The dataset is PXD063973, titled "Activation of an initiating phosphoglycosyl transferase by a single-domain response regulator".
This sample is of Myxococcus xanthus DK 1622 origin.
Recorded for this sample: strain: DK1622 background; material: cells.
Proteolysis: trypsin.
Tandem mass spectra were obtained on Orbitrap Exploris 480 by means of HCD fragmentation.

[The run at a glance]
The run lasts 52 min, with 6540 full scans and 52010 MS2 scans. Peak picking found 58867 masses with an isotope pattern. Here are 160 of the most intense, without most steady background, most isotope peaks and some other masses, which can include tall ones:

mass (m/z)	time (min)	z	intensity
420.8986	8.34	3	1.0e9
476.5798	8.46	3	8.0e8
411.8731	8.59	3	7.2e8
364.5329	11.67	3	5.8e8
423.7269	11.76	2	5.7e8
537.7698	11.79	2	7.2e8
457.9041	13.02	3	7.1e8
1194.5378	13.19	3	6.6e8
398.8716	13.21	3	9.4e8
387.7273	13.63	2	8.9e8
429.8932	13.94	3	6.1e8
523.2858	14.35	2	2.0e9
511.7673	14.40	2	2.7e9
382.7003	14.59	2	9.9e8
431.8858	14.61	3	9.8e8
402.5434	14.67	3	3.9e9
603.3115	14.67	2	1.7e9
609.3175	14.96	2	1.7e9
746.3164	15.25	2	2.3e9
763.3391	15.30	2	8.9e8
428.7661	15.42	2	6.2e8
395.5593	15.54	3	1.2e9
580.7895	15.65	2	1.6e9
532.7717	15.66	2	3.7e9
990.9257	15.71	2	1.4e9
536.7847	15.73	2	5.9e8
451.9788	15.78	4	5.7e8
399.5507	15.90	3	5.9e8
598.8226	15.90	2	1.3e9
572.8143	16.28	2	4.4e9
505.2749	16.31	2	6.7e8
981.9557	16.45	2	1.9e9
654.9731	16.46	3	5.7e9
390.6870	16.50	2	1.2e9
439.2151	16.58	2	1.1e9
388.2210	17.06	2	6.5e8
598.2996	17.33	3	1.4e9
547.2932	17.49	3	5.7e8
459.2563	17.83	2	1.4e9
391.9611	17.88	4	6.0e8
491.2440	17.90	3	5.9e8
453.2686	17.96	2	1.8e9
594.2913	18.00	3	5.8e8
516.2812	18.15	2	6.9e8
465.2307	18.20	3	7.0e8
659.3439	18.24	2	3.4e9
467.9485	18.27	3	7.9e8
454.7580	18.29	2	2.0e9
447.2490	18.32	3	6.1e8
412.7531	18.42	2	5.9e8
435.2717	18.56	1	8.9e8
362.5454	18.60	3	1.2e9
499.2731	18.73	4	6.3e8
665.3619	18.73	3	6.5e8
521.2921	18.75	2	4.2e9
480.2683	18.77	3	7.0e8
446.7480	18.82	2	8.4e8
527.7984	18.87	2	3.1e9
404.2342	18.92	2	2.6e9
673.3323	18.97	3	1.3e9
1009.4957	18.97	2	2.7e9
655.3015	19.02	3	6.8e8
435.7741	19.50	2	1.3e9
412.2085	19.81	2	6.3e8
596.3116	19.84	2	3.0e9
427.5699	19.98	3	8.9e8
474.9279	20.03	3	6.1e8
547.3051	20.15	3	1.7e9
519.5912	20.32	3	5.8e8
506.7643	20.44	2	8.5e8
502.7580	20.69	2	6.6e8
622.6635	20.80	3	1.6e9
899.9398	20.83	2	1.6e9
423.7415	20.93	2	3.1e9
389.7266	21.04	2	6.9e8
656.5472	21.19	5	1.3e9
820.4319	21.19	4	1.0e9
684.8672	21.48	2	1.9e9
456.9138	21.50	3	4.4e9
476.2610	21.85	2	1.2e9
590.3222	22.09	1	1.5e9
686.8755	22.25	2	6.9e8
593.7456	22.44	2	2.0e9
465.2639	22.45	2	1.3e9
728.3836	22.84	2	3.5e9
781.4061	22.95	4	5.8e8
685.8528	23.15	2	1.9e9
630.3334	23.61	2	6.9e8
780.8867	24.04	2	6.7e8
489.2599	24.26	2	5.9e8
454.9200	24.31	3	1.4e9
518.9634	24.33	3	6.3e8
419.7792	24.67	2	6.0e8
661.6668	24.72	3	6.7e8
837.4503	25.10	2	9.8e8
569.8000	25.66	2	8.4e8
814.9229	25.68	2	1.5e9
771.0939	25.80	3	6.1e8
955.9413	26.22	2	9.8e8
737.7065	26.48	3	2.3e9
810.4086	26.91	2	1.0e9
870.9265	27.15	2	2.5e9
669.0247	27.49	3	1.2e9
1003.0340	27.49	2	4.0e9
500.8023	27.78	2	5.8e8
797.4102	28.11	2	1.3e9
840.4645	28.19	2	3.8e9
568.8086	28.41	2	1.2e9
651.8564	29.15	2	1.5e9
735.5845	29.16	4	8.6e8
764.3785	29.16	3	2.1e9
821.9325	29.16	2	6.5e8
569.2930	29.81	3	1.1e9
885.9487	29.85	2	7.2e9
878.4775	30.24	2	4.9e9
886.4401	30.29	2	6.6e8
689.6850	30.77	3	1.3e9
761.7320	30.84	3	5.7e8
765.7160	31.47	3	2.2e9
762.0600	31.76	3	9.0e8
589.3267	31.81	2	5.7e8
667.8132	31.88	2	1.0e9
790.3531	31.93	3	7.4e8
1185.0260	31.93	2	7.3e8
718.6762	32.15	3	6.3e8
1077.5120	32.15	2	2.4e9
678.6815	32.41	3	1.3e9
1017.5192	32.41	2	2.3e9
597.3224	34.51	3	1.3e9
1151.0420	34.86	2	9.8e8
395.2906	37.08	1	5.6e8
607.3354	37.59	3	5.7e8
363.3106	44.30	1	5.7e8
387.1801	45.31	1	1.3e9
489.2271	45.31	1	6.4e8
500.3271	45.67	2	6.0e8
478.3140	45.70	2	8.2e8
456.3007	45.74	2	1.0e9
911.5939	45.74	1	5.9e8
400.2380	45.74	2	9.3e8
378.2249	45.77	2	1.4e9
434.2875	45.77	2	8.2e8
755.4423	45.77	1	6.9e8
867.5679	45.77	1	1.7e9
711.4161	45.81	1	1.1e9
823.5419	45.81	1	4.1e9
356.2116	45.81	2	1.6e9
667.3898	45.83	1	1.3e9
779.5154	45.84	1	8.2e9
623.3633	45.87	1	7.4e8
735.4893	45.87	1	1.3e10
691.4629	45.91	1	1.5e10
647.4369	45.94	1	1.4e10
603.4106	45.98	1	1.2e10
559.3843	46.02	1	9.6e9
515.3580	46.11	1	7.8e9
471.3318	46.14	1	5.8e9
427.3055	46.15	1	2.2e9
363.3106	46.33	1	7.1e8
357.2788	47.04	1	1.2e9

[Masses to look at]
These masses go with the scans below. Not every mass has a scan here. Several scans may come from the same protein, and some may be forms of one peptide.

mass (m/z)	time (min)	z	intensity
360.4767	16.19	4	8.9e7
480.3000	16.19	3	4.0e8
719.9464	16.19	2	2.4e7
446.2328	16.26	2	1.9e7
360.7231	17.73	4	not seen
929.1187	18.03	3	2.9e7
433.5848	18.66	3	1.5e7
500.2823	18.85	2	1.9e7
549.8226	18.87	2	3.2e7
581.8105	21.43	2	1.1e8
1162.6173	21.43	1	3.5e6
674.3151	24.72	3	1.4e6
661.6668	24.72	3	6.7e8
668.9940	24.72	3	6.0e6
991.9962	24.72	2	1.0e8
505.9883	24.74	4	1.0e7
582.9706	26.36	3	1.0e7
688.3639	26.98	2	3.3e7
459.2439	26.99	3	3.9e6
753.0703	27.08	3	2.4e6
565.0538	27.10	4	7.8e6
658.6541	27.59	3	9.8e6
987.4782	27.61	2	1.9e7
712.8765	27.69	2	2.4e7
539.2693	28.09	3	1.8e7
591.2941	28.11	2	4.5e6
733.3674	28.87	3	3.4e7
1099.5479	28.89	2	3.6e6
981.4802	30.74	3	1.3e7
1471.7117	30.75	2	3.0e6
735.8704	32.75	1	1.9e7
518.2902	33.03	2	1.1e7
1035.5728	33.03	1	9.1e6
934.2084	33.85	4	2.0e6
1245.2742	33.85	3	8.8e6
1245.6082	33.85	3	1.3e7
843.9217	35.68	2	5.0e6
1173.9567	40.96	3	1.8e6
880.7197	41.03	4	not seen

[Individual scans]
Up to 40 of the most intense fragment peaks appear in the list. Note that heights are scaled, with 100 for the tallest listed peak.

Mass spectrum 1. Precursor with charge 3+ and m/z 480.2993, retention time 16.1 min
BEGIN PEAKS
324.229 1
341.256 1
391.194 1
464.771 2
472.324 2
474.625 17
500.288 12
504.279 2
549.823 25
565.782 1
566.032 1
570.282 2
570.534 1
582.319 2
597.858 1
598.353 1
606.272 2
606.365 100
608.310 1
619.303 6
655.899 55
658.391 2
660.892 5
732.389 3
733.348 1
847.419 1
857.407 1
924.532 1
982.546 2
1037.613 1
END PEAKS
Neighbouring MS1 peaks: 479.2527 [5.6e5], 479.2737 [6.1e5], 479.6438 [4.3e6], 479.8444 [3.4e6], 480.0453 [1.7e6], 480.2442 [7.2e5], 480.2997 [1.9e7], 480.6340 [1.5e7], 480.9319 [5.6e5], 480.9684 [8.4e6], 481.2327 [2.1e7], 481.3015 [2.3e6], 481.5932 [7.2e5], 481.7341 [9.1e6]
Fragment ions: 324.23 is b3-17, 341.26 is b3, 464.77 is y8^2+, 472.32 is y4, 474.63 is prec-17^3+, 500.29 is y9^2+, 549.82 is y10^2+, 606.37 is y11^2+, 655.90 is y12^2+, 658.39 is y6, 982.55 is y9-17
First choice: KVLVANRGEIAIR [99%]

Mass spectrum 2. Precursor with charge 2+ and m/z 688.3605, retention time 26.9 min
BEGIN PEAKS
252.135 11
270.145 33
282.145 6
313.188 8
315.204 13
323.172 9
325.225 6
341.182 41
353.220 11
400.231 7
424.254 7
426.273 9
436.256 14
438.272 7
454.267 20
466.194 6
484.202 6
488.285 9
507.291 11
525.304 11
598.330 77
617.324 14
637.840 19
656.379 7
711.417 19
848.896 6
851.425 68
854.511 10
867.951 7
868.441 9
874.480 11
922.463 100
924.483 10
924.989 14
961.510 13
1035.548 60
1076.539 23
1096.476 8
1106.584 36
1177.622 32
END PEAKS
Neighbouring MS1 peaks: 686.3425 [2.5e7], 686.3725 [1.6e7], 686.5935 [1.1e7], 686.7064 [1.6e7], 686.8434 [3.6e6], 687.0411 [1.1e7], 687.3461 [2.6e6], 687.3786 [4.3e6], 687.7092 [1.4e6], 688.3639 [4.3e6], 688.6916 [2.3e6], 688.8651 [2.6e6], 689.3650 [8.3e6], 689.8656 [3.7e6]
Fragment ions: 252.14 is b3-18, 270.15 is b3, 313.19 is a4, 323.17 is b4-18, 341.18 is b4, 353.22 is PAAL internal, 424.25 is PAALA internal, 426.27 is a5, 436.26 is b5-18, 454.27 is b5, 488.29 is y4, 507.29 is b6-18, 525.30 is b6, 617.32 is y5, 637.84 is y12^2+, 851.43 is y7, 922.46 is y8, 1035.55 is y9, 1106.58 is y10, 1177.62 is y11
First choice: TPAALAYAEVVDR [90%]

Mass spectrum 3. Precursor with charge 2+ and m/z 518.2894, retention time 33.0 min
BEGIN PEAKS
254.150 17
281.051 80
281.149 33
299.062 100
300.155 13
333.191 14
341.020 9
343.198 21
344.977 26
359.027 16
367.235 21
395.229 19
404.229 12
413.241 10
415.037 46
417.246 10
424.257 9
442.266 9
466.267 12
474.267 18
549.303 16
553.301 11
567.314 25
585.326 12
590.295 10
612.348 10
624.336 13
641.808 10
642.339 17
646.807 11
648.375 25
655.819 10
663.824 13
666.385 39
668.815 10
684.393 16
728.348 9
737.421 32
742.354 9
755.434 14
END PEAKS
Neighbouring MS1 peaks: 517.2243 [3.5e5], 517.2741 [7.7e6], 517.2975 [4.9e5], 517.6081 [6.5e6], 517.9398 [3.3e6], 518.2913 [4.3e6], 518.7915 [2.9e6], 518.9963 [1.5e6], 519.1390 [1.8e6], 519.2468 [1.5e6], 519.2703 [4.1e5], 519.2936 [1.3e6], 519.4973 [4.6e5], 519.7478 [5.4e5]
Fragment ions: 281.15 is y2, 300.16 is b3, 343.20 is GIAT internal, 395.23 is b4-18, 413.24 is b4, 466.27 is b5-18, 567.31 is b6-18, 585.33 is b6, 666.39 is b7-18, 684.39 is b7, 737.42 is b8-18, 755.43 is b8
First choice: ELGIATVAVY [99%]

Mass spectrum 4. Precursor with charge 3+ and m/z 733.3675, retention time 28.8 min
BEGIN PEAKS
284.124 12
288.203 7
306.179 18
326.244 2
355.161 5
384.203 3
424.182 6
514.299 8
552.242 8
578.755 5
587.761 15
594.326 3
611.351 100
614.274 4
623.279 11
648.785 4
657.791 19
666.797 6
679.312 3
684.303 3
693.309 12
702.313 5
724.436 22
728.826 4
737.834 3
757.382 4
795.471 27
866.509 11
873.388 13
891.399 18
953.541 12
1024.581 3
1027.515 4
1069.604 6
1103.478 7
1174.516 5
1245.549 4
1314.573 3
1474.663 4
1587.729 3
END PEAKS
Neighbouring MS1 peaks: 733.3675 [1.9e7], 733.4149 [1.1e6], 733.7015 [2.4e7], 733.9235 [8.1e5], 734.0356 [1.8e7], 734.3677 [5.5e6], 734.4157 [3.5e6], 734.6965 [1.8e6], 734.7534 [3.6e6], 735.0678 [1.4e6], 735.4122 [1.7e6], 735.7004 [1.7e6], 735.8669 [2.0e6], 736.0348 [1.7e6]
Fragment ions: 284.12 is APD internal, 288.20 is y2, 306.18 is y5^2+, 355.16 is APDA internal, 384.20 is b3, 514.30 is y4, 552.24 is b10^2+, 578.76 is b11-18^2+, 587.76 is b11^2+, 594.33 is y5-17, 611.35 is y5, 614.27 is b12-18^2+, 623.28 is b12^2+, 657.79 is b13-18^2+, 666.80 is b13^2+, 693.31 is b14-18^2+, 702.31 is b14^2+, 724.44 is y6, 728.83 is b15-18^2+, 737.83 is b15^2+, 795.47 is y7, 866.51 is y8, 873.39 is b8-18, 891.40 is b8, 953.54 is y9, 1024.58 is y10, 1103.48 is b10, 1174.52 is b11, 1245.55 is b12, 1314.57 is b13-18, 1474.66 is b15, 1587.73 is b16
First choice: FVHFDSSAPDAASAALPPELR [99%]

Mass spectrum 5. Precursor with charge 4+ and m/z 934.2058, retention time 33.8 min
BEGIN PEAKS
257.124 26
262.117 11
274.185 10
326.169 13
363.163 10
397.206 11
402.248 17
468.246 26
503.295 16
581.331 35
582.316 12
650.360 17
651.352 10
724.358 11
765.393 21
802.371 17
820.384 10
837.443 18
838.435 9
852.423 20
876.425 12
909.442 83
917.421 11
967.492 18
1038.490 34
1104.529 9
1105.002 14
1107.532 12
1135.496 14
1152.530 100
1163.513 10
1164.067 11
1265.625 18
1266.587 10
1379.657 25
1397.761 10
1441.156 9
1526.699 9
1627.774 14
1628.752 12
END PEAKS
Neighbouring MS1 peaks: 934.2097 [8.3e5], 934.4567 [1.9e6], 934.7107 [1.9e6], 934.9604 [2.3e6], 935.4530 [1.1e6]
Fragment ions: 257.12 is b3, 262.12 is FN internal, 274.19 is y2, 326.17 is PVE internal, 397.21 is PVEA internal, 402.25 is y4, 468.25 is PVEAA internal, 503.30 is y5, 581.33 is PVEAAI internal, 650.36 is y6, 724.36 is b8, 765.39 is y7, 837.44 is b9, 852.42 is y8, 909.44 is y9, 1038.49 is y10, 1135.50 is y11-17, 1152.53 is y11, 1265.63 is y12, 1379.66 is y13, 1526.70 is y14, 1627.77 is y15
First choice: GAQPVEAAIPFEHTTSGLNSVTFNINEGSDFTGAVR [90%]

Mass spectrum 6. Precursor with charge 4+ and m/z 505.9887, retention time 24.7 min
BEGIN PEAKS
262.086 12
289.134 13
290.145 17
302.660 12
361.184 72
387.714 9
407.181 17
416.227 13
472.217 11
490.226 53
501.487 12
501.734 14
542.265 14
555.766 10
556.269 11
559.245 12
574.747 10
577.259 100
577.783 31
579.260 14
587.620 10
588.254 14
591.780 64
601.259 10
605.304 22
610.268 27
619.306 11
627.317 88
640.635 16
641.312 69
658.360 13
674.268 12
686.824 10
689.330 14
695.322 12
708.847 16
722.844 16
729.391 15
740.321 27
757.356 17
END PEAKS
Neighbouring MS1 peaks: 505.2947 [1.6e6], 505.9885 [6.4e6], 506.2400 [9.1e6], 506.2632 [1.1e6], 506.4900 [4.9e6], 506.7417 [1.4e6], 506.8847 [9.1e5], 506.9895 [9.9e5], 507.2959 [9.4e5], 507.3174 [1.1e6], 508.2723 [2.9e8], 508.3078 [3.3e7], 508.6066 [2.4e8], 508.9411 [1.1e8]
Fragment ions: nothing assigned
First choice: no peptide assigned

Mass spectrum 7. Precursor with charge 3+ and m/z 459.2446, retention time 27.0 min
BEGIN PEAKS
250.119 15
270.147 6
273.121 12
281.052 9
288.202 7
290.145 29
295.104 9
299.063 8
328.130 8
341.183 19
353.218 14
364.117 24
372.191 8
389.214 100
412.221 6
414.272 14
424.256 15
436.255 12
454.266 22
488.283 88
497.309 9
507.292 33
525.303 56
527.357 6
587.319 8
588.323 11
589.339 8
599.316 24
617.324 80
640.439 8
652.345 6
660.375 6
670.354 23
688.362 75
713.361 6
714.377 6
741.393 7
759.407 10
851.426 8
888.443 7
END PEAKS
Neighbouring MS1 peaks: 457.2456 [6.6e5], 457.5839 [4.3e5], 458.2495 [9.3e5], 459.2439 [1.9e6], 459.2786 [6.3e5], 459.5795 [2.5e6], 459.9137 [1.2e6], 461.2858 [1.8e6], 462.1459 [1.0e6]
The same neutral mass as scan 2, at another charge and at about the same time. The peaks in common include that scan's b3, b4, b5, b6, y4, y5 and y7.
Fragment ions: 270.15 is b3, 273.12 is y2-17, 290.15 is y2, 341.18 is b4, 353.22 is PAAL internal, 372.19 is y3-17, 389.21 is y3, 424.26 is PAALA internal, 436.26 is b5-18, 454.27 is b5, 488.28 is y4, 497.31 is a6, 507.29 is b6-18, 525.30 is b6, 587.32 is PAALAY internal, 599.32 is y5-18, 617.32 is y5, 660.38 is a7, 670.35 is b7-18, 688.36 is b7, 741.39 is b8-18, 759.41 is b8, 851.43 is y7, 888.44 is b9
First choice: TPAALAYAEVVDR [99%]

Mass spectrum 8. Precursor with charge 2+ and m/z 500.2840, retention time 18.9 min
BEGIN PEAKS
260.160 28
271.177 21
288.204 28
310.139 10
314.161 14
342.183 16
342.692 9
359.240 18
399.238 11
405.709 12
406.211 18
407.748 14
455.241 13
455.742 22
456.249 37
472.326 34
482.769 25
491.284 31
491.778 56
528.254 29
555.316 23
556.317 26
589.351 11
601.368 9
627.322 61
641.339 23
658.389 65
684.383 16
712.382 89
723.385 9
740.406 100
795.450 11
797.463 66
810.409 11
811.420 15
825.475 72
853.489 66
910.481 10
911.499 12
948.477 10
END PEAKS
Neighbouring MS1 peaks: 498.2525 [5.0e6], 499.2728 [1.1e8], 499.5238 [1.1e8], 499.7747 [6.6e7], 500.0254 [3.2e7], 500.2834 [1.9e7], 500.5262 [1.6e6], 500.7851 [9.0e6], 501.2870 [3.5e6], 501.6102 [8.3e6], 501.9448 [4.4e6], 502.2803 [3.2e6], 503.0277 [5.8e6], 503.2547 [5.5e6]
Fragment ions: 271.18 is y2-17, 288.20 is y2, 359.24 is y3, 399.24 is y7-17^2+, 407.75 is y7^2+, 472.33 is y4, 491.28 is prec-18^2+, 491.78 is prec-17^2+, 528.25 is b5, 601.37 is y5, 641.34 is b6, 658.39 is y6, 684.38 is a7, 712.38 is b7, 797.46 is y7-17
First choice: ANRGEIAIR [70%]; alternatively ANRGEIALR [15%]

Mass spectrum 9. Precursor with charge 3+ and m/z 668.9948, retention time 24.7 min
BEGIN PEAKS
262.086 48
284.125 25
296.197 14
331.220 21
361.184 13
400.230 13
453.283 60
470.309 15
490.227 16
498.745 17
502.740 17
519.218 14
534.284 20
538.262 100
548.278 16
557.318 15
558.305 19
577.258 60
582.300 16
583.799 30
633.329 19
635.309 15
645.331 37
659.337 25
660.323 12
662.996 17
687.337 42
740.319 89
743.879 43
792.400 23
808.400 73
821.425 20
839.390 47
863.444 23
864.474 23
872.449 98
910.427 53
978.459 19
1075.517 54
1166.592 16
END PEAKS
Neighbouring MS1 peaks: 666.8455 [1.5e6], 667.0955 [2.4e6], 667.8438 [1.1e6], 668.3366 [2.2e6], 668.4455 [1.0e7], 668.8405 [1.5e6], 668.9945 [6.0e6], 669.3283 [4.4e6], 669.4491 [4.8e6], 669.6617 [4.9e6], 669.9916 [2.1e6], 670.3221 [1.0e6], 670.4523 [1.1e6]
Fragment ions: nothing assigned
First choice: no peptide assigned

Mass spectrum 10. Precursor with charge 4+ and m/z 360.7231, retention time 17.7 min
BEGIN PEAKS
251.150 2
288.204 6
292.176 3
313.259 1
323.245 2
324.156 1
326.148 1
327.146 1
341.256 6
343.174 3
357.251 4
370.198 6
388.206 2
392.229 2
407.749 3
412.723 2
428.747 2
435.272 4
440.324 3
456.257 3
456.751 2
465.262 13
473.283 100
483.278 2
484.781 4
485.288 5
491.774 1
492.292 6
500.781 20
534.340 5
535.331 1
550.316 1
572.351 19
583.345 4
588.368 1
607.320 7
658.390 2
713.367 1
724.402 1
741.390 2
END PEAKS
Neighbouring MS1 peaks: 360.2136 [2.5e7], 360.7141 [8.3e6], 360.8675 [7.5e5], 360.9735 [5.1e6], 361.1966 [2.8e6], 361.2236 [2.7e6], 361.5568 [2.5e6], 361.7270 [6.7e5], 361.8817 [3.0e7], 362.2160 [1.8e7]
Compared with scan 1, the neutral mass is about 0.99 Da heavier. Shared peaks include scan 1's b3 and y6. Shifted by that mass, divided by the ion's charge: that scan's y8^2+ to 465.26, y9^2+ to 500.78, y10^2+ to 550.32.
Fragment ions: 288.20 is y2, 313.26 is a3, 323.25 is b3-18, 341.26 is b3, 343.17 is AN(deam)R internal, 407.75 is y7^2+, 440.32 is b4, 456.26 is y8-18^2+, 456.75 is y8-17^2+, 465.26 is y8^2+, 484.78 is b9^2+, 491.77 is y9-18^2+, 500.78 is y9^2+, 550.32 is y10^2+, 658.39 is y6
First choice: KVLVAN(deam)RGEIAIR [99%]

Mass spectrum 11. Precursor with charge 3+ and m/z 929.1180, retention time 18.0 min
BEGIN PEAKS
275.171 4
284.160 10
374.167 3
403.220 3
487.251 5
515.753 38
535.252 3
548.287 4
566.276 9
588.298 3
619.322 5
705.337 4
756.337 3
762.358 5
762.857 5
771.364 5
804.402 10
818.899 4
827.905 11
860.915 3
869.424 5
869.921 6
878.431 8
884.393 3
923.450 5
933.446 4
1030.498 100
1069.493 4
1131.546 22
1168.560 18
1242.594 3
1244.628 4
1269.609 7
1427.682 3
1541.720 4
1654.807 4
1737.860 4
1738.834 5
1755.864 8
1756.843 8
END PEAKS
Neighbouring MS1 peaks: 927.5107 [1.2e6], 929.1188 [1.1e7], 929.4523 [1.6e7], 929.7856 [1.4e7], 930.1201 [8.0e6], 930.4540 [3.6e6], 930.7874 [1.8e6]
Fragment ions: 275.17 is y2, 284.16 is b3-18, 374.17 is TGTN internal, 403.22 is b4, 515.75 is y9^2+, 535.25 is b11^2+, 548.29 is y4, 566.28 is y10^2+, 619.32 is y5, 705.34 is b15-18^2+, 762.36 is b16-18^2+, 762.86 is b16-17^2+, 771.36 is b16^2+, 804.40 is y7, 818.90 is b17-18^2+, 827.91 is b17^2+, 869.42 is b18-18^2+, 869.92 is b18-17^2+, 878.43 is b18^2+, 923.45 is prec-17^3+, 933.45 is y8, 1030.50 is y9, 1069.49 is b11, 1131.55 is y10, 1168.56 is b12, 1242.59 is y24^2+, 1244.63 is y11, 1269.61 is b13, 1427.68 is b15, 1541.72 is b16, 1654.81 is b17, 1738.83 is b18-17, 1755.86 is b18
First choice: TTVTDQGASHAVTGTNLTPEGQAC(cam)IQK [50%]; alternatively TTVTEQGGSHAVTGTNLTPEGQAC(cam)IQK [45%]

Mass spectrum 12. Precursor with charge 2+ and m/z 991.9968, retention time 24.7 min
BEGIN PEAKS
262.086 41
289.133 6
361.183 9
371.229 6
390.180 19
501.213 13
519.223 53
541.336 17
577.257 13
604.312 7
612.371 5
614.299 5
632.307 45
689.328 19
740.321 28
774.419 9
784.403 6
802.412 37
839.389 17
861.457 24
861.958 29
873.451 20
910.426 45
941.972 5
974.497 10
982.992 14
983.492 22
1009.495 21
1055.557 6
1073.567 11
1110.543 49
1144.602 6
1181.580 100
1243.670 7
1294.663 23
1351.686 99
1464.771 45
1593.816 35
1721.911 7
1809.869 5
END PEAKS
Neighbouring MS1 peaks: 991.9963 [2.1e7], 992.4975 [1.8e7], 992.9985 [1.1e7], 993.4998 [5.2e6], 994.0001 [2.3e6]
Fragment ions: 262.09 is b2, 289.13 is C(cam)K internal, 361.18 is y3, 371.23 is KEL internal, 390.18 is b3, 501.21 is b4-18, 519.22 is b4, 577.26 is y5, 604.31 is a5, 614.30 is b5-18, 632.31 is b5, 689.33 is b6, 740.32 is y6, 774.42 is a7, 784.40 is b7-18, 802.41 is b7, 839.39 is y7, 861.46 is y16^2+, 861.96 is y16^2+ 13C, 873.45 is b8, 910.43 is y8, 974.50 is b9, 982.99 is prec-18^2+, 983.49 is prec-17^2+, 1009.50 is y9, 1055.56 is b10-18, 1073.57 is b10, 1110.54 is y10, 1144.60 is b11, 1181.58 is y11, 1243.67 is b12, 1294.66 is y12, 1351.69 is y13, 1464.77 is y14, 1593.82 is y15, 1721.91 is y16
First choice: TC(cam)KELGIATVAVYSEADR [99%]

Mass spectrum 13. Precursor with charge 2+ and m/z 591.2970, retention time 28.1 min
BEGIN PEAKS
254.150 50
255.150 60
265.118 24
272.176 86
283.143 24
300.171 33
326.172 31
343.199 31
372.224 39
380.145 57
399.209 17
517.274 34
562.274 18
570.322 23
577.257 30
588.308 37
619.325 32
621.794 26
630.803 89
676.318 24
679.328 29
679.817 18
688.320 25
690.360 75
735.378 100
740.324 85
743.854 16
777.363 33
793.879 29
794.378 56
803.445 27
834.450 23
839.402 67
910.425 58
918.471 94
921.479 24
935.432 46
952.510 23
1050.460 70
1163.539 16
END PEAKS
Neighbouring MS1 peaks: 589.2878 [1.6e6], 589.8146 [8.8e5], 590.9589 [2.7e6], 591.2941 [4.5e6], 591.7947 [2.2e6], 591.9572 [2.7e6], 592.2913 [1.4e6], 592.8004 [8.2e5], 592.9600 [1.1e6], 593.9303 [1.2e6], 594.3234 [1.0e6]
Relative to scan 12, this peptide measures about 801.40 Da lighter. Recurring here: that scan's y5, y6, y7 and y8. Shifted by that mass: scan 12's b11 to 343.20 (b4 here).
Fragment ions: 254.15 is b3-18, 343.20 is b4, 577.26 is y5, 740.32 is y6, 839.40 is y7, 910.43 is y8
First choice: ATVAVYSEADR [85%]

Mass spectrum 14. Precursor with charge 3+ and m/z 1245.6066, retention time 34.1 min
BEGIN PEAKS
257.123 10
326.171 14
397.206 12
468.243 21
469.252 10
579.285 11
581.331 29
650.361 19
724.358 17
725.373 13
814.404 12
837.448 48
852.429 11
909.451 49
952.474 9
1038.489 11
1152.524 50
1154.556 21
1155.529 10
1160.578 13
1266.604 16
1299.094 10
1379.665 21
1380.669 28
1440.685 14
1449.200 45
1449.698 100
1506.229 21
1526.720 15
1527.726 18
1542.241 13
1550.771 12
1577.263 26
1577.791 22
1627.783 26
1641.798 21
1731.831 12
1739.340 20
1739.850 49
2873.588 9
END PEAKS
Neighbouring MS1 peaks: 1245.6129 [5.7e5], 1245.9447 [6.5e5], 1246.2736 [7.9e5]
Compared with scan 5, this peptide measures about 1.00 Da heavier. Recurring here: scan 5's y6, y8, y9, y10, y11, y13, y14 and y15.
Fragment ions: 257.12 is b3, 326.17 is PVE internal, 581.33 is PVEAAI internal, 650.36 is y6, 724.36 is b8, 814.40 is y15^2+, 837.45 is b9, 852.43 is y8, 909.45 is y9, 952.47 is b19-18^2+, 1038.49 is y10, 1152.52 is y11, 1379.67 is y13, 1380.67 is y13 13C, 1440.69 is y27-18^2+, 1449.70 is y27^2+, 1506.23 is y28^2+, 1526.72 is y14, 1527.73 is y14 13C, 1577.26 is y30^2+, 1627.78 is y15, 1641.80 is y31^2+, 1739.85 is y33^2+
First choice: GAQPVEAAIPFEHTTSGLN(deam)SVTFNINEGSDFTGAVR [75%]

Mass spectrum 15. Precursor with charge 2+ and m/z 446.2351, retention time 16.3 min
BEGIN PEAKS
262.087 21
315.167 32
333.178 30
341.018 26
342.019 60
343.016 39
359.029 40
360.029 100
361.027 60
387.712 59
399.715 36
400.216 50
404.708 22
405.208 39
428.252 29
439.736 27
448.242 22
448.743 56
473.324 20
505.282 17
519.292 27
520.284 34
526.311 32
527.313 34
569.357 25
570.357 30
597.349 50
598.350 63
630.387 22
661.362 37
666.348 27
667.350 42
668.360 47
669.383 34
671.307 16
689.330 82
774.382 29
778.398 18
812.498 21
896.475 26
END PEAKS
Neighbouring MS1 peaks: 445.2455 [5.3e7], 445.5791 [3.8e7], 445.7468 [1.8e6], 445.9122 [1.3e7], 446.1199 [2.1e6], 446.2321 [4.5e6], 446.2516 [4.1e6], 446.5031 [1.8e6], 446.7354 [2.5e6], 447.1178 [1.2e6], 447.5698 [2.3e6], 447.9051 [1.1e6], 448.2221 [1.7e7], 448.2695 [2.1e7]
Fragment ions: 262.09 is b2, 630.39 is y6, 671.31 is b6-18, 689.33 is b6
First choice: TC(cam)KELGIA [35%]

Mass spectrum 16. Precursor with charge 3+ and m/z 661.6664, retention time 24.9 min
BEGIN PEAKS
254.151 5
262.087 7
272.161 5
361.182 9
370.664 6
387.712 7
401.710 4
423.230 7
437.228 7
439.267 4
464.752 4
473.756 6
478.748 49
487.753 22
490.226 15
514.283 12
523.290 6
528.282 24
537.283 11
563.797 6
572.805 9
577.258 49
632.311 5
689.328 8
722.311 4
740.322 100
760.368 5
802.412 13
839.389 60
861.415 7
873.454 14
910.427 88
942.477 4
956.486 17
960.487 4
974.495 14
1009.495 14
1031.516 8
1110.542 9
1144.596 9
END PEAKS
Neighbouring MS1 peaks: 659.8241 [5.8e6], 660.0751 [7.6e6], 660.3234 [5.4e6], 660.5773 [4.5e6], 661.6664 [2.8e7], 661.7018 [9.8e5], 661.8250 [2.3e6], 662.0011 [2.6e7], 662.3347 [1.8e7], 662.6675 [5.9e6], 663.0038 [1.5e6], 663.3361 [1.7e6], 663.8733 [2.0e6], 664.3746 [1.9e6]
The same neutral mass as scan 12, in a different charge state and at about the same time. Recurring here: that scan's b11, y3, y5, y6, y7, y8, y9 and y10.
Fragment ions: 254.15 is ATV-18 internal, 262.09 is b2, 272.16 is ATV internal, 361.18 is y3, 370.66 is y6^2+, 401.71 is b7^2+, 437.23 is b8^2+, 478.75 is b9-18^2+, 487.75 is b9^2+, 490.23 is y4, 528.28 is b10-18^2+, 537.28 is b10^2+, 563.80 is b11-18^2+, 572.81 is b11^2+, 577.26 is y5, 632.31 is b5, 689.33 is b6, 722.31 is y6-18, 740.32 is y6, 802.41 is b7, 839.39 is y7, 873.45 is b8, 910.43 is y8, 956.49 is b9-18, 974.50 is b9, 1009.50 is y9, 1110.54 is y10, 1144.60 is b11
First choice: TC(cam)KELGIATVAVYSEADR [99%]

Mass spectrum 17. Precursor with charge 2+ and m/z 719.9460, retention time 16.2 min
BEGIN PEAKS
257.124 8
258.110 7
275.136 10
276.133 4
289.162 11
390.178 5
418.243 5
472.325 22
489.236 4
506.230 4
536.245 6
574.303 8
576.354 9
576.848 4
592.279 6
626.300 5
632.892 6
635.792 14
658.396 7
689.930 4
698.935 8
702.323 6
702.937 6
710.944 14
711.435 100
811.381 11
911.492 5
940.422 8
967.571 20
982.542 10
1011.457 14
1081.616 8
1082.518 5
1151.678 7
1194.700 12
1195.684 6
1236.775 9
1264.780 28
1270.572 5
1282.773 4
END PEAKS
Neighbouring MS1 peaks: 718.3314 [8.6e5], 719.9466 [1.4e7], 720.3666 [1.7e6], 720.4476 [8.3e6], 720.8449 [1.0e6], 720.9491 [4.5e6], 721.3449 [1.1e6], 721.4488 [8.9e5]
Fragment ions: 472.33 is y4, 576.35 is b11^2+, 632.89 is b12^2+, 658.40 is y6, 710.94 is prec-18^2+, 711.44 is prec-17^2+, 967.57 is b9, 982.54 is y9-17, 1081.62 is y10-17, 1194.70 is y11-17, 1236.78 is a12, 1264.78 is b12
First choice: KVLVANRGEIAIR [90%]

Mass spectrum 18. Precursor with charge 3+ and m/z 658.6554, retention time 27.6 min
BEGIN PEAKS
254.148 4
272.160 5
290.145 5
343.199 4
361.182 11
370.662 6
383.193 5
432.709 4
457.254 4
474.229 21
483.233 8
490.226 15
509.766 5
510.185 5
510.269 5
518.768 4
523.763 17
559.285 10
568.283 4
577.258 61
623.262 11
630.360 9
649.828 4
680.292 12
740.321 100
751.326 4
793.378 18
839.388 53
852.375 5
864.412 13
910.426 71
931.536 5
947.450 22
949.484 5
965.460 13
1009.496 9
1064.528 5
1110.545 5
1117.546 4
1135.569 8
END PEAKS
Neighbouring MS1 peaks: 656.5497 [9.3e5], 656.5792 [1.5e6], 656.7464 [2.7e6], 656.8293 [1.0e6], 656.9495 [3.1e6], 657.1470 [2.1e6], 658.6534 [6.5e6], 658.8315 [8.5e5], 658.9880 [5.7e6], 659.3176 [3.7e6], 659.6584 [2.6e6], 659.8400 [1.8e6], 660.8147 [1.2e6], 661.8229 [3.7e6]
Compared with scan 16, the neutral mass is about 9.03 Da lighter. Recurring here: scan 16's y4, y5, y6, y6^2+, y7, y8, y9 and y10. Moved by the same mass, divided by the ion's charge: that scan's b6 to 680.29, b7 to 793.38, b8 to 864.41, b8^2+ to 432.71, b9 to 965.46.
Fragment ions: 254.15 is ATV-18 internal, 272.16 is ATV internal, 290.15 is y2, 343.20 is GIAT internal, 361.18 is y3, 370.66 is y6^2+, 432.71 is b8^2+, 474.23 is b9-18^2+, 483.23 is b9^2+, 490.23 is y4, 510.19 is b4, 523.76 is b10-18^2+, 559.29 is b11-18^2+, 568.28 is b11^2+, 577.26 is y5, 680.29 is b6, 740.32 is y6, 793.38 is b7, 839.39 is y7, 864.41 is b8, 910.43 is y8, 947.45 is b9-18, 965.46 is b9, 1009.50 is y9, 1064.53 is b10, 1110.55 is y10, 1117.55 is b11-18, 1135.57 is b11
First choice: TC(triox)KELGIATVAVYSEADR [85%]

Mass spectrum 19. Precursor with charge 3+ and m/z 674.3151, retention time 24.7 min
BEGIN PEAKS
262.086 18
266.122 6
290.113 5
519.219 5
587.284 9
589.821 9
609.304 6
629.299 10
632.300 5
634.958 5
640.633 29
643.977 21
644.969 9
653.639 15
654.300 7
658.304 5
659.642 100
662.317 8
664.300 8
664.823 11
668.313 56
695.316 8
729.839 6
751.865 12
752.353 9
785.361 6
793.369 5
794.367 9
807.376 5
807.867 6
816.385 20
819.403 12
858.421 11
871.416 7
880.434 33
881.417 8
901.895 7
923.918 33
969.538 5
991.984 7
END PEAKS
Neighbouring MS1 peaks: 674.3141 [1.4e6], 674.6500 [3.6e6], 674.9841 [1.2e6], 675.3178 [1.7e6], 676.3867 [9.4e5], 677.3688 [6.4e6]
Fragment ions: nothing assigned
First choice: unknown

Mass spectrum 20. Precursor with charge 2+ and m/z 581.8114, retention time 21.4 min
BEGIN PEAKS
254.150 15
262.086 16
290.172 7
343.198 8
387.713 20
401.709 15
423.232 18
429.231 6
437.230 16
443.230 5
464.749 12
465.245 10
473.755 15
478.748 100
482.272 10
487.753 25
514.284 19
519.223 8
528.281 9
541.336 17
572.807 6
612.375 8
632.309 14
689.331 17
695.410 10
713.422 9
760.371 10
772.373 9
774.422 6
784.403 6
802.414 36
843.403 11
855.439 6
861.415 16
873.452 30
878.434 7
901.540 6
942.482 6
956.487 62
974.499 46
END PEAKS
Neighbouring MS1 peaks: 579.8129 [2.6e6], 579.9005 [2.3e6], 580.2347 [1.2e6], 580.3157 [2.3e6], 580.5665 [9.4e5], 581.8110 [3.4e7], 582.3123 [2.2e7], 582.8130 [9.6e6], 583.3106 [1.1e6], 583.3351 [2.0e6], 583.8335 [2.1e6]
Against scan 16, this peptide measures about 820.37 Da lighter. Recurring here: scan 16's b5, b6, b7, b7^2+, b8, b8^2+, b9 and b9^2+. Shifted by that mass: scan 16's y10 to 290.17 (y3 here).
Fragment ions: 262.09 is b2, 290.17 is y3, 343.20 is y4-18, 401.71 is b7^2+, 437.23 is b8^2+, 478.75 is b9-18^2+, 487.75 is b9^2+, 519.22 is b4, 528.28 is b10-18^2+, 572.81 is prec-18^2+, 632.31 is b5, 689.33 is b6, 774.42 is a7, 784.40 is b7-18, 802.41 is b7, 855.44 is b8-18, 873.45 is b8, 901.54 is y9, 956.49 is b9-18, 974.50 is b9
First choice: TC(cam)KELGIATVA [99%]

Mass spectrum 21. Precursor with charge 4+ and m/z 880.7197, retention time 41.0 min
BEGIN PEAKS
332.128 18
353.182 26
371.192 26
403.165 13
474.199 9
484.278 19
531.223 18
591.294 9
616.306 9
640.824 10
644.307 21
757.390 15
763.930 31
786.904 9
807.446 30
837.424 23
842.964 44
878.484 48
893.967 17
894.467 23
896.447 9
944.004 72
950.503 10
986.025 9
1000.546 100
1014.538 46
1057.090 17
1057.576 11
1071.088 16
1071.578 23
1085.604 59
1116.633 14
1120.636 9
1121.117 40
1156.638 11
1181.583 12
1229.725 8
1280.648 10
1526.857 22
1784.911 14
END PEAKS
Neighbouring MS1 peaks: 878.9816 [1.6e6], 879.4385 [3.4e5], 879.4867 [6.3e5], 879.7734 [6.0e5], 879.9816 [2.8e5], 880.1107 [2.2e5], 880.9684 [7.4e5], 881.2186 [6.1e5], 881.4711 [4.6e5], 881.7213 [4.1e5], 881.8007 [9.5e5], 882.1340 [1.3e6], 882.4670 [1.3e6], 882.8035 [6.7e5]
Fragment ions: 353.18 is b3-18, 371.19 is b3, 403.17 is EC(cam)L internal, 484.28 is b4, 786.90 is y13^2+, 837.42 is y14^2+, 893.97 is y15^2+, 894.47 is y15^2+ 13C, 950.50 is y16^2+, 986.03 is y17^2+, 1014.54 is y18^2+, 1071.09 is y19^2+, 1181.58 is b11, 1280.65 is b12
First choice: ELQLPEQASQGVVLGALLTTRPQVMEC(cam)LVDPK [90%]

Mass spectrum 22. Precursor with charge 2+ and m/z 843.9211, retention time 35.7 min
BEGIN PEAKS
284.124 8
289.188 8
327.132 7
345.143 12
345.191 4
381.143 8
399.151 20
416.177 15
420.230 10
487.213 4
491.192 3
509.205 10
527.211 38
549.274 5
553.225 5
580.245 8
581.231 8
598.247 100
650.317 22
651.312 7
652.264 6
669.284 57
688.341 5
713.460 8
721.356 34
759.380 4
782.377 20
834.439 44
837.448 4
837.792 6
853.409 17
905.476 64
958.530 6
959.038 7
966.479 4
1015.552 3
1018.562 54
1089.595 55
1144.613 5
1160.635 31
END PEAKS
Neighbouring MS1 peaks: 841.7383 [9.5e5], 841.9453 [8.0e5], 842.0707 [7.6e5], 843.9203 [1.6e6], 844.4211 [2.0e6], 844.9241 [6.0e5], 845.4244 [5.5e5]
Fragment ions: 284.12 is b3, 289.19 is y3, 327.13 is TDQ-18 internal, 345.14 is TDQ internal, 381.14 is b4-18, 399.15 is b4, 416.18 is ATDQ internal, 420.23 is y4, 509.21 is b5-18, 527.21 is b5, 549.27 is y5, 598.25 is b6, 650.32 is y6, 652.26 is b7-17, 669.28 is b7, 721.36 is y7, 834.44 is y8, 853.41 is b9, 905.48 is y9, 1018.56 is y10, 1089.60 is y11, 1160.64 is y12
First choice: (pyro)-QATDQAALALATEMAAK [99%]

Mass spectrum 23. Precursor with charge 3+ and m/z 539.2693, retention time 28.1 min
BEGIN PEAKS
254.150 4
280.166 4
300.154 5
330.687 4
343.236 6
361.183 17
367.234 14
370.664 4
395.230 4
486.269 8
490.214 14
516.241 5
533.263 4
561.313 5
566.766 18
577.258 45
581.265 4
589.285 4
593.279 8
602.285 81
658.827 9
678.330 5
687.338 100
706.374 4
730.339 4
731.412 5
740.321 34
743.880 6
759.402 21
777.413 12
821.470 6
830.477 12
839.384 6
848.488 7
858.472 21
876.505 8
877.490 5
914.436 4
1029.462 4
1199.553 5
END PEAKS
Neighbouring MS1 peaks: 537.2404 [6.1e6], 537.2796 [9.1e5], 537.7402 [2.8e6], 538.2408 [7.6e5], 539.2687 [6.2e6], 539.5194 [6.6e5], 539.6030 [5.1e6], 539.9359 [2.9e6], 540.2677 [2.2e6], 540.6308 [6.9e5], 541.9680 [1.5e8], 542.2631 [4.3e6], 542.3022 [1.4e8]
Fragment ions: nothing assigned
First choice: unassigned

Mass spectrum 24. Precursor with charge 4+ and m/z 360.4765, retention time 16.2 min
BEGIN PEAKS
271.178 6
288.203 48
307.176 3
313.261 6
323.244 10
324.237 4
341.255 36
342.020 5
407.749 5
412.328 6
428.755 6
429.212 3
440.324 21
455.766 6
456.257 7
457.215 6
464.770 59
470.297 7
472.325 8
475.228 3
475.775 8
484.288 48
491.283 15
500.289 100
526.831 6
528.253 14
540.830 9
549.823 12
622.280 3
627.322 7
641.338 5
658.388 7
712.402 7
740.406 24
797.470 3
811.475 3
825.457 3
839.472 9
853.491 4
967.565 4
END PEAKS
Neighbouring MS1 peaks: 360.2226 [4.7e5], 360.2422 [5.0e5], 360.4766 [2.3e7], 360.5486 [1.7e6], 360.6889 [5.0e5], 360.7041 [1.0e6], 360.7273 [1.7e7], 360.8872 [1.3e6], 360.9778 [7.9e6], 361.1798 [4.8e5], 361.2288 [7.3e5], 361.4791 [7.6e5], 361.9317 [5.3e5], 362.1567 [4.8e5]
Same neutral mass as scan 17, in a different charge state and at about the same time. The peaks in common include that scan's b9, y4 and y6.
Fragment ions: 271.18 is y2-17, 288.20 is y2, 313.26 is a3, 323.24 is b3-18, 341.26 is b3, 407.75 is y7^2+, 412.33 is a4, 440.32 is b4, 455.77 is y8-18^2+, 456.26 is y8-17^2+, 457.22 is NRGE internal, 464.77 is y8^2+, 472.33 is y4, 475.78 is b9-17^2+, 484.29 is b9^2+, 491.28 is y9-18^2+, 500.29 is y9^2+, 540.83 is b10^2+, 549.82 is y10^2+, 658.39 is y6, 797.47 is y7-17, 967.57 is b9
First choice: KVLVANRGEIAIR [99%]

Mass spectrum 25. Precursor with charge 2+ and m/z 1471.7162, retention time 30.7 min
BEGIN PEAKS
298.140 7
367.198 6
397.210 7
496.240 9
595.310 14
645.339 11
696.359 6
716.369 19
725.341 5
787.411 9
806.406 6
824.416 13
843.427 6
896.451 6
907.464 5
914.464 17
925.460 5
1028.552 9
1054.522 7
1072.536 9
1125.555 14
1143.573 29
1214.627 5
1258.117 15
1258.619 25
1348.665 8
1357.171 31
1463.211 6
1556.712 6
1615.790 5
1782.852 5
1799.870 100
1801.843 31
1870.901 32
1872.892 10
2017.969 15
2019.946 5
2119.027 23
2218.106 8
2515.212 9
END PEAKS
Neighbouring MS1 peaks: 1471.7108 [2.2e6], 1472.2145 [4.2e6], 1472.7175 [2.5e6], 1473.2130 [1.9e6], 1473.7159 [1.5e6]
Fragment ions: 298.14 is PAE internal, 367.20 is PTPA internal, 397.21 is PAEV internal, 496.24 is PTPAE internal, 595.31 is PTPAEV internal, 645.34 is y5, 716.37 is y6, 725.34 is b7, 787.41 is y7, 806.41 is b8-18, 824.42 is b8, 907.46 is b9-18, 925.46 is b9, 1028.55 is y9, 1054.52 is b10-18, 1072.54 is b10, 1125.56 is b11-18, 1143.57 is b11, 1214.63 is y11, 1258.12 is y24^2+, 1258.62 is y24^2+ 13C, 1348.67 is y26-17^2+, 1357.17 is y26^2+, 1463.21 is prec-17^2+, 1615.79 is y15, 1782.85 is b18-17, 1799.87 is b18, 1870.90 is y18, 2017.97 is y19, 2119.03 is y20, 2218.11 is y21, 2515.21 is y24
First choice: TQPTPAEVTFAPSGNTEADQLAAC(cam)LQPK [99%]

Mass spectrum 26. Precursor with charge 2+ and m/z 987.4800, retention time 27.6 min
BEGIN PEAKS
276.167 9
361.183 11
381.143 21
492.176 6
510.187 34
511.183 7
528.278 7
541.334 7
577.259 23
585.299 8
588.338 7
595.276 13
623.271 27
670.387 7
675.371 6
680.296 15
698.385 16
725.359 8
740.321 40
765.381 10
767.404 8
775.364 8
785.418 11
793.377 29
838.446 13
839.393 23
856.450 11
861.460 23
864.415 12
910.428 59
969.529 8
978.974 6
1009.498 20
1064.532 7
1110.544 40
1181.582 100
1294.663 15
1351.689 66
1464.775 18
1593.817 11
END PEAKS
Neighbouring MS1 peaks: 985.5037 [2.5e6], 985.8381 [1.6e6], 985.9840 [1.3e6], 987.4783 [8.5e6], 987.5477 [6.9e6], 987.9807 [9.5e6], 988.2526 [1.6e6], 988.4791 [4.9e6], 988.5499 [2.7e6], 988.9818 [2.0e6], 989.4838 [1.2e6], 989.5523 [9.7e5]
The same neutral mass as scan 18, in a different charge state and at about the same time. The peaks in common include that scan's b10, y3, y5, y6, y7, y8, y9 and y10.
Fragment ions: 361.18 is y3, 381.14 is b3, 492.18 is b4-18, 510.19 is b4, 577.26 is y5, 595.28 is a5, 623.27 is b5, 680.30 is b6, 740.32 is y6, 765.38 is a7, 775.36 is b7-18, 793.38 is b7, 839.39 is y7, 861.46 is y16^2+, 864.42 is b8, 910.43 is y8, 978.97 is prec-17^2+, 1009.50 is y9, 1064.53 is b10, 1110.54 is y10, 1181.58 is y11, 1294.66 is y12, 1351.69 is y13, 1464.78 is y14, 1593.82 is y15
First choice: TC(triox)KELGIATVAVYSEADR [85%]

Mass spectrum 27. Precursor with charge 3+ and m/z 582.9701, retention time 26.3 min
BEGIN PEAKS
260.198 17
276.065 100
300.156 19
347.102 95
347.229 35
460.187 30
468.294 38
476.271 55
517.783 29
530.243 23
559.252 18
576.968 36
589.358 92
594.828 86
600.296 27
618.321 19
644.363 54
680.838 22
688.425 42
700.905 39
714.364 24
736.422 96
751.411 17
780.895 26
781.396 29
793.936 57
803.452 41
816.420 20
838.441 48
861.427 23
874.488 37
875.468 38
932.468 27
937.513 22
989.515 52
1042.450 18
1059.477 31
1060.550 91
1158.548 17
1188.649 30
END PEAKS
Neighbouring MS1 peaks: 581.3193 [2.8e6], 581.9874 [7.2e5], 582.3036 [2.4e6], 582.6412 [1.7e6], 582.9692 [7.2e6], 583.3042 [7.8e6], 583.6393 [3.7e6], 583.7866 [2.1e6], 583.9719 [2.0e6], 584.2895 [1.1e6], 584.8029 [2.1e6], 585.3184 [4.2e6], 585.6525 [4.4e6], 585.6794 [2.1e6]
Fragment ions: 260.20 is y2, 276.07 is b2, 300.16 is DAL internal, 347.10 is b3, 347.23 is y3, 460.19 is b4, 476.27 is y4, 530.24 is b10^2+, 559.25 is b5, 576.97 is prec-18^3+, 589.36 is y5, 594.83 is y11^2+, 644.36 is y12^2+, 688.43 is y6, 700.91 is y13^2+, 736.42 is y14^2+, 793.94 is y15^2+, 803.45 is y7, 874.49 is y8, 989.52 is y9, 1042.45 is b10-17, 1059.48 is b10, 1060.55 is y10, 1158.55 is b11, 1188.65 is y11
First choice: C(cam)DALVKADADVIESIK [50%]; alternatively C(cam)DALVKADADVLESIK [50%]
Probable co-eluting peptide: AYAFMDPVPR, 2+, precursor 583.79. Ions: 468.29 is y4, 714.36 is y6, 861.43 is y7, 932.47 is y8

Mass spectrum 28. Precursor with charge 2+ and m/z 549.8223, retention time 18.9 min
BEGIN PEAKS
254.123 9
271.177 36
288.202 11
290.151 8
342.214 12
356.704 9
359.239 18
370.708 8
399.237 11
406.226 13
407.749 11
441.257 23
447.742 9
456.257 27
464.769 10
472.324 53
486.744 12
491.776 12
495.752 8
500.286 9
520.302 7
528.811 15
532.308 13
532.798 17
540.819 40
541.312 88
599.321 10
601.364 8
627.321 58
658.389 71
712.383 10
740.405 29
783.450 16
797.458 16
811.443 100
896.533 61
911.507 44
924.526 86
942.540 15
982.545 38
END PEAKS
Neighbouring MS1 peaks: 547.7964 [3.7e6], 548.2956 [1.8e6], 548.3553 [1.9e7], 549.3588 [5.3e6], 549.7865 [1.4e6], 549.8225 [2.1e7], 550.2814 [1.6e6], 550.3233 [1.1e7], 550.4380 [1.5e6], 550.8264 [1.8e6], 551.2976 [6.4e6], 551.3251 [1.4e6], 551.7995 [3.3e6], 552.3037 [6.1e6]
Compared with scan 1, the neutral mass is about 340.25 Da lighter. The peaks in common include scan 1's y4, y6, y8^2+ and y9^2+.
Fragment ions: 271.18 is y2-17, 288.20 is y2, 342.21 is y3-17, 359.24 is y3, 370.71 is b7^2+, 399.24 is y7-17^2+, 406.23 is b8^2+, 407.75 is y7^2+, 441.26 is b4, 456.26 is y8-17^2+, 464.77 is y8^2+, 472.32 is y4, 491.78 is y9-17^2+, 500.29 is y9^2+, 540.82 is prec-18^2+, 541.31 is prec-17^2+, 601.36 is y5, 627.32 is b6, 658.39 is y6, 740.41 is b7, 783.45 is a8, 797.46 is y7-17, 811.44 is b8, 896.53 is a9, 911.51 is y8-17, 924.53 is b9, 982.55 is y9-17
First choice: VANRGEIAIR [99%]

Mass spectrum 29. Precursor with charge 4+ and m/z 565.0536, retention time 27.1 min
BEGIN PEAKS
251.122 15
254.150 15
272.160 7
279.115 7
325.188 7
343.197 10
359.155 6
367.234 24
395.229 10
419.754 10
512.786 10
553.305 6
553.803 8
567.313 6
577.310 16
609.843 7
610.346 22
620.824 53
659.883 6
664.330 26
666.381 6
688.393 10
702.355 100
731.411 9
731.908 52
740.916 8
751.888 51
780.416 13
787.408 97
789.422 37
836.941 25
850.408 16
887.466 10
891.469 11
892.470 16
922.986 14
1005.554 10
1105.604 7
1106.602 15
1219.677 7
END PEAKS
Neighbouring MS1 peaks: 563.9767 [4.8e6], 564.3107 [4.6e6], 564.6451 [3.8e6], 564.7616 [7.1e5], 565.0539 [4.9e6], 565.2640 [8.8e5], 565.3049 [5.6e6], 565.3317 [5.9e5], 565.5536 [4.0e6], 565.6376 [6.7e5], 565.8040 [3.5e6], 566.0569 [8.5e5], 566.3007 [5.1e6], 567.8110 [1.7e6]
Fragment ions: 272.16 is a3, 343.20 is GIAT internal, 395.23 is b4-18, 419.75 is y7^2+, 512.79 is y9^2+, 567.31 is b6-18, 577.31 is y10^2+, 620.82 is y11^2+, 666.38 is b7-18, 702.36 is y12^2+, 751.89 is y13^2+, 787.41 is y14^2+, 836.94 is y15^2+, 887.47 is y16^2+, 922.99 is y17^2+
First choice: ELGIATVAVYSEADRSALHVR [99%]

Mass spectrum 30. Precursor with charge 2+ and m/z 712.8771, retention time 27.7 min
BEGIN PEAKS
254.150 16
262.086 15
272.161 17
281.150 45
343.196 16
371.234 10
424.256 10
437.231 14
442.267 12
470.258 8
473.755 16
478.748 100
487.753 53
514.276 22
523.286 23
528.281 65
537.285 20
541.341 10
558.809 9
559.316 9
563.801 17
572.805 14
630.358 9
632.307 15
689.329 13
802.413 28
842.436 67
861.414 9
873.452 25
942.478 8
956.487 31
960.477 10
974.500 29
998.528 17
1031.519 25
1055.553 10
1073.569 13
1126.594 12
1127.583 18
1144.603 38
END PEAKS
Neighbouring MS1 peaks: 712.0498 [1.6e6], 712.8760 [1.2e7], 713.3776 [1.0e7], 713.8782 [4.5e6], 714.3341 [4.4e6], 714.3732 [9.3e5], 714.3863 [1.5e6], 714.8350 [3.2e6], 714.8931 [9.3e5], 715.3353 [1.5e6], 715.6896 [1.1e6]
Compared with scan 20, the neutral mass is about 262.13 Da heavier. Recurring here: that scan's b2, b5, b6, b7, b8, b8^2+, b9 and b9^2+.
Fragment ions: 254.15 is ATV-18 internal, 262.09 is b2, 272.16 is ATV internal, 281.15 is y2, 343.20 is GIAT internal, 437.23 is b8^2+, 478.75 is b9-18^2+, 487.75 is b9^2+, 528.28 is b10-18^2+, 537.29 is b10^2+, 563.80 is b11-18^2+, 572.81 is b11^2+, 632.31 is b5, 689.33 is b6, 802.41 is b7, 873.45 is b8, 956.49 is b9-18, 974.50 is b9, 1055.55 is b10-18, 1073.57 is b10, 1126.59 is b11-18, 1127.58 is b11-17, 1144.60 is b11
First choice: TC(cam)KELGIATVAVY [99%]

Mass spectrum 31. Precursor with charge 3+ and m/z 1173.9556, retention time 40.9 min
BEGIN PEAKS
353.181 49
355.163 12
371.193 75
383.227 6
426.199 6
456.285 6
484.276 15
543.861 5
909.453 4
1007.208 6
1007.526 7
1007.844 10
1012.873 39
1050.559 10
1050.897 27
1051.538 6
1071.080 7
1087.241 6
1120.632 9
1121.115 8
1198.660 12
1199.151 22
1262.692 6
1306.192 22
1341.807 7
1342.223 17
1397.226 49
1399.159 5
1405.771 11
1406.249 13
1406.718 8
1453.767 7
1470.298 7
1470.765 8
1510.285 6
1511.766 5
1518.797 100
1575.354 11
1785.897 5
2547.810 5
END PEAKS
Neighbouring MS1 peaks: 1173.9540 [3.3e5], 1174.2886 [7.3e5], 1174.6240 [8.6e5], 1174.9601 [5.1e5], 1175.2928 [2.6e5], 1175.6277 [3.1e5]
The same neutral mass as scan 21, in a different charge state and at about the same time. The peaks in common include scan 21's b3, b4 and y19^2+.
Fragment ions: 353.18 is b3-18, 355.16 is PEQ internal, 371.19 is b3, 426.20 is PEQA internal, 456.29 is a4, 484.28 is b4, 909.45 is b8, 1050.56 is y29^3+, 1050.90 is y29^3+ 13C, 1071.08 is y19^2+, 1120.63 is y20^2+, 1198.66 is y22^2+, 1262.69 is y23^2+, 1306.19 is y24^2+, 1397.23 is y26-17^2+, 1405.77 is y26^2+, 1470.30 is y27^2+, 1510.29 is y28-17^2+, 1518.80 is y28^2+, 1575.35 is y29^2+
First choice: ELQLPEQASQGVVLGALLTTRPQVMEC(cam)LVDPK [90%]

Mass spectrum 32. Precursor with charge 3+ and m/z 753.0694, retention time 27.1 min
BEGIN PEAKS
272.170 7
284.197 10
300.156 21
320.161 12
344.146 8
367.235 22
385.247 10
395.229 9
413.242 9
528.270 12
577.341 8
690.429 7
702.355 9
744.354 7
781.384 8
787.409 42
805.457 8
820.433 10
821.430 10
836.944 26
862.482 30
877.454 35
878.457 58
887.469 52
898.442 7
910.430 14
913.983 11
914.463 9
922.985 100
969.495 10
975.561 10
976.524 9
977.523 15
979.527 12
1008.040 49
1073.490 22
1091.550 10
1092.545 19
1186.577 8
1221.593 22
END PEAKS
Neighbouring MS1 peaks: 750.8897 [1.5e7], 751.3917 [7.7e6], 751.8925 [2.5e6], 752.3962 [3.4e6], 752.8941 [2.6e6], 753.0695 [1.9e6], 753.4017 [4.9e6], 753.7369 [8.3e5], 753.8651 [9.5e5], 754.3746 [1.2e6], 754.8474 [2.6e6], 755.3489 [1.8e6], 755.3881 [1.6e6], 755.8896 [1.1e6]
The same neutral mass as scan 29, in a different charge state and at about the same time. Recurring here: that scan's y12^2+, y14^2+, y15^2+, y16^2+ and y17^2+.
Fragment ions: 284.20 is LGI internal, 300.16 is b3, 385.25 is a4, 395.23 is b4-18, 413.24 is b4, 702.36 is y12^2+, 787.41 is y14^2+, 836.94 is y15^2+, 878.46 is y16-18^2+, 887.47 is y16^2+, 913.98 is y17-18^2+, 922.99 is y17^2+, 979.53 is y18^2+, 1008.04 is y19^2+
First choice: ELGIATVAVYSEADRSALHVR [90%]
Probable co-eluting peptide: VGYLYEEGSVFSR, 2+, precursor 753.37. Ions: 320.16 is b3, 781.38 is y7, 910.43 is y8, 1073.49 is y9, 1186.58 is y10

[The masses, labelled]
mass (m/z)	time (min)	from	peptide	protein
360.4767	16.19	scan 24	KVLVANRGEIAIR	pccA
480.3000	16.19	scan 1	KVLVANRGEIAIR	pccA
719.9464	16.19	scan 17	KVLVANRGEIAIR	pccA
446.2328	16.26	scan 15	TC(cam)KELGIA (only a guess)	pccA, if the peptide is right
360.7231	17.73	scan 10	KVLVAN(deam)RGEIAIR	pccA
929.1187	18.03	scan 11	TTVTDQGASHAVTGTNLTPEGQAC(cam)IQK (uncertain)	Lipoprotein (Q1D2R6), if the peptide is right
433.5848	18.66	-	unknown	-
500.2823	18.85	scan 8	ANRGEIAIR (I or L uncertain)	pccA
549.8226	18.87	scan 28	VANRGEIAIR	pccA
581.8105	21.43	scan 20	TC(cam)KELGIATVA	pccA
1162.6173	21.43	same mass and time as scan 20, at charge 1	TC(cam)KELGIATVA	pccA
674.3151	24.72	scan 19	unknown	-
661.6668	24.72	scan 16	TC(cam)KELGIATVAVYSEADR	pccA
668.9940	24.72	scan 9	unknown	-
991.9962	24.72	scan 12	TC(cam)KELGIATVAVYSEADR	pccA
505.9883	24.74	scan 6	unknown	-
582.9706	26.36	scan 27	C(cam)DALVKADADVIESIK (I or L uncertain)	Lipoprotein (Q1D2R6)
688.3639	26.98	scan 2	TPAALAYAEVVDR	Lipoprotein (Q1D2R6)
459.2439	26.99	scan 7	TPAALAYAEVVDR	Lipoprotein (Q1D2R6)
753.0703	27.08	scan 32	ELGIATVAVYSEADRSALHVR	pccA
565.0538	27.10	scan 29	ELGIATVAVYSEADRSALHVR	pccA
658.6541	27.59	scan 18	TC(triox)KELGIATVAVYSEADR	pccA
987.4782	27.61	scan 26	TC(triox)KELGIATVAVYSEADR	pccA
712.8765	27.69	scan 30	TC(cam)KELGIATVAVY	pccA
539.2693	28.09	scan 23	unknown	-
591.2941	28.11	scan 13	ATVAVYSEADR	pccA
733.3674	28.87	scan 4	FVHFDSSAPDAASAALPPELR	Lipoprotein (Q1D2R6)
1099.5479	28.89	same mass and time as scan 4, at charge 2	FVHFDSSAPDAASAALPPELR	Lipoprotein (Q1D2R6)
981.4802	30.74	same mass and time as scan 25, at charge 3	TQPTPAEVTFAPSGNTEADQLAAC(cam)LQPK	Lipoprotein (Q1D2R6)
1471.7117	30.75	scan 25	TQPTPAEVTFAPSGNTEADQLAAC(cam)LQPK	Lipoprotein (Q1D2R6)
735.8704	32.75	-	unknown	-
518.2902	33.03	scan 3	ELGIATVAVY	pccA
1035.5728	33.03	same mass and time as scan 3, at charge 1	ELGIATVAVY	pccA
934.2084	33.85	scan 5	GAQPVEAAIPFEHTTSGLNSVTFNINEGSDFTGAVR	Lipoprotein (Q1D2R6)
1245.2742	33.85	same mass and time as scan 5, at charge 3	GAQPVEAAIPFEHTTSGLNSVTFNINEGSDFTGAVR	Lipoprotein (Q1D2R6)
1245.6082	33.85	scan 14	GAQPVEAAIPFEHTTSGLN(deam)SVTFNINEGSDFTGAVR (uncertain)	Lipoprotein (Q1D2R6), if the peptide is right
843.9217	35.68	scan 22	(pyro)-QATDQAALALATEMAAK	Lipoprotein (Q1D2R6)
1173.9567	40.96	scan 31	ELQLPEQASQGVVLGALLTTRPQVMEC(cam)LVDPK	Lipoprotein (Q1D2R6)
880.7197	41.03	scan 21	ELQLPEQASQGVVLGALLTTRPQVMEC(cam)LVDPK	Lipoprotein (Q1D2R6)

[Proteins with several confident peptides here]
- Scans 1, 3, 8, 10, 12, 13, 16, 17, 18, 20, 24, 26, 28, 29, 30 and 32: 9 peptides of Propionyl-CoA carboxylase, alpha subunit (pccA, Q1DDA2). These scans cover residues 6-18 and 22-45 of its 505 residues. Scan 15 may belong here too.
- Scans 2, 4, 5, 7, 21, 22, 25, 27 and 31: 7 peptides of Lipoprotein (MXAN_4900, Q1D2R6). These scans cover residues 53-84, 138-173, 203-230, 249-269, 292-304, 321-336 and 339-355 of its 397 residues. Scans 11 and 14 may belong here too.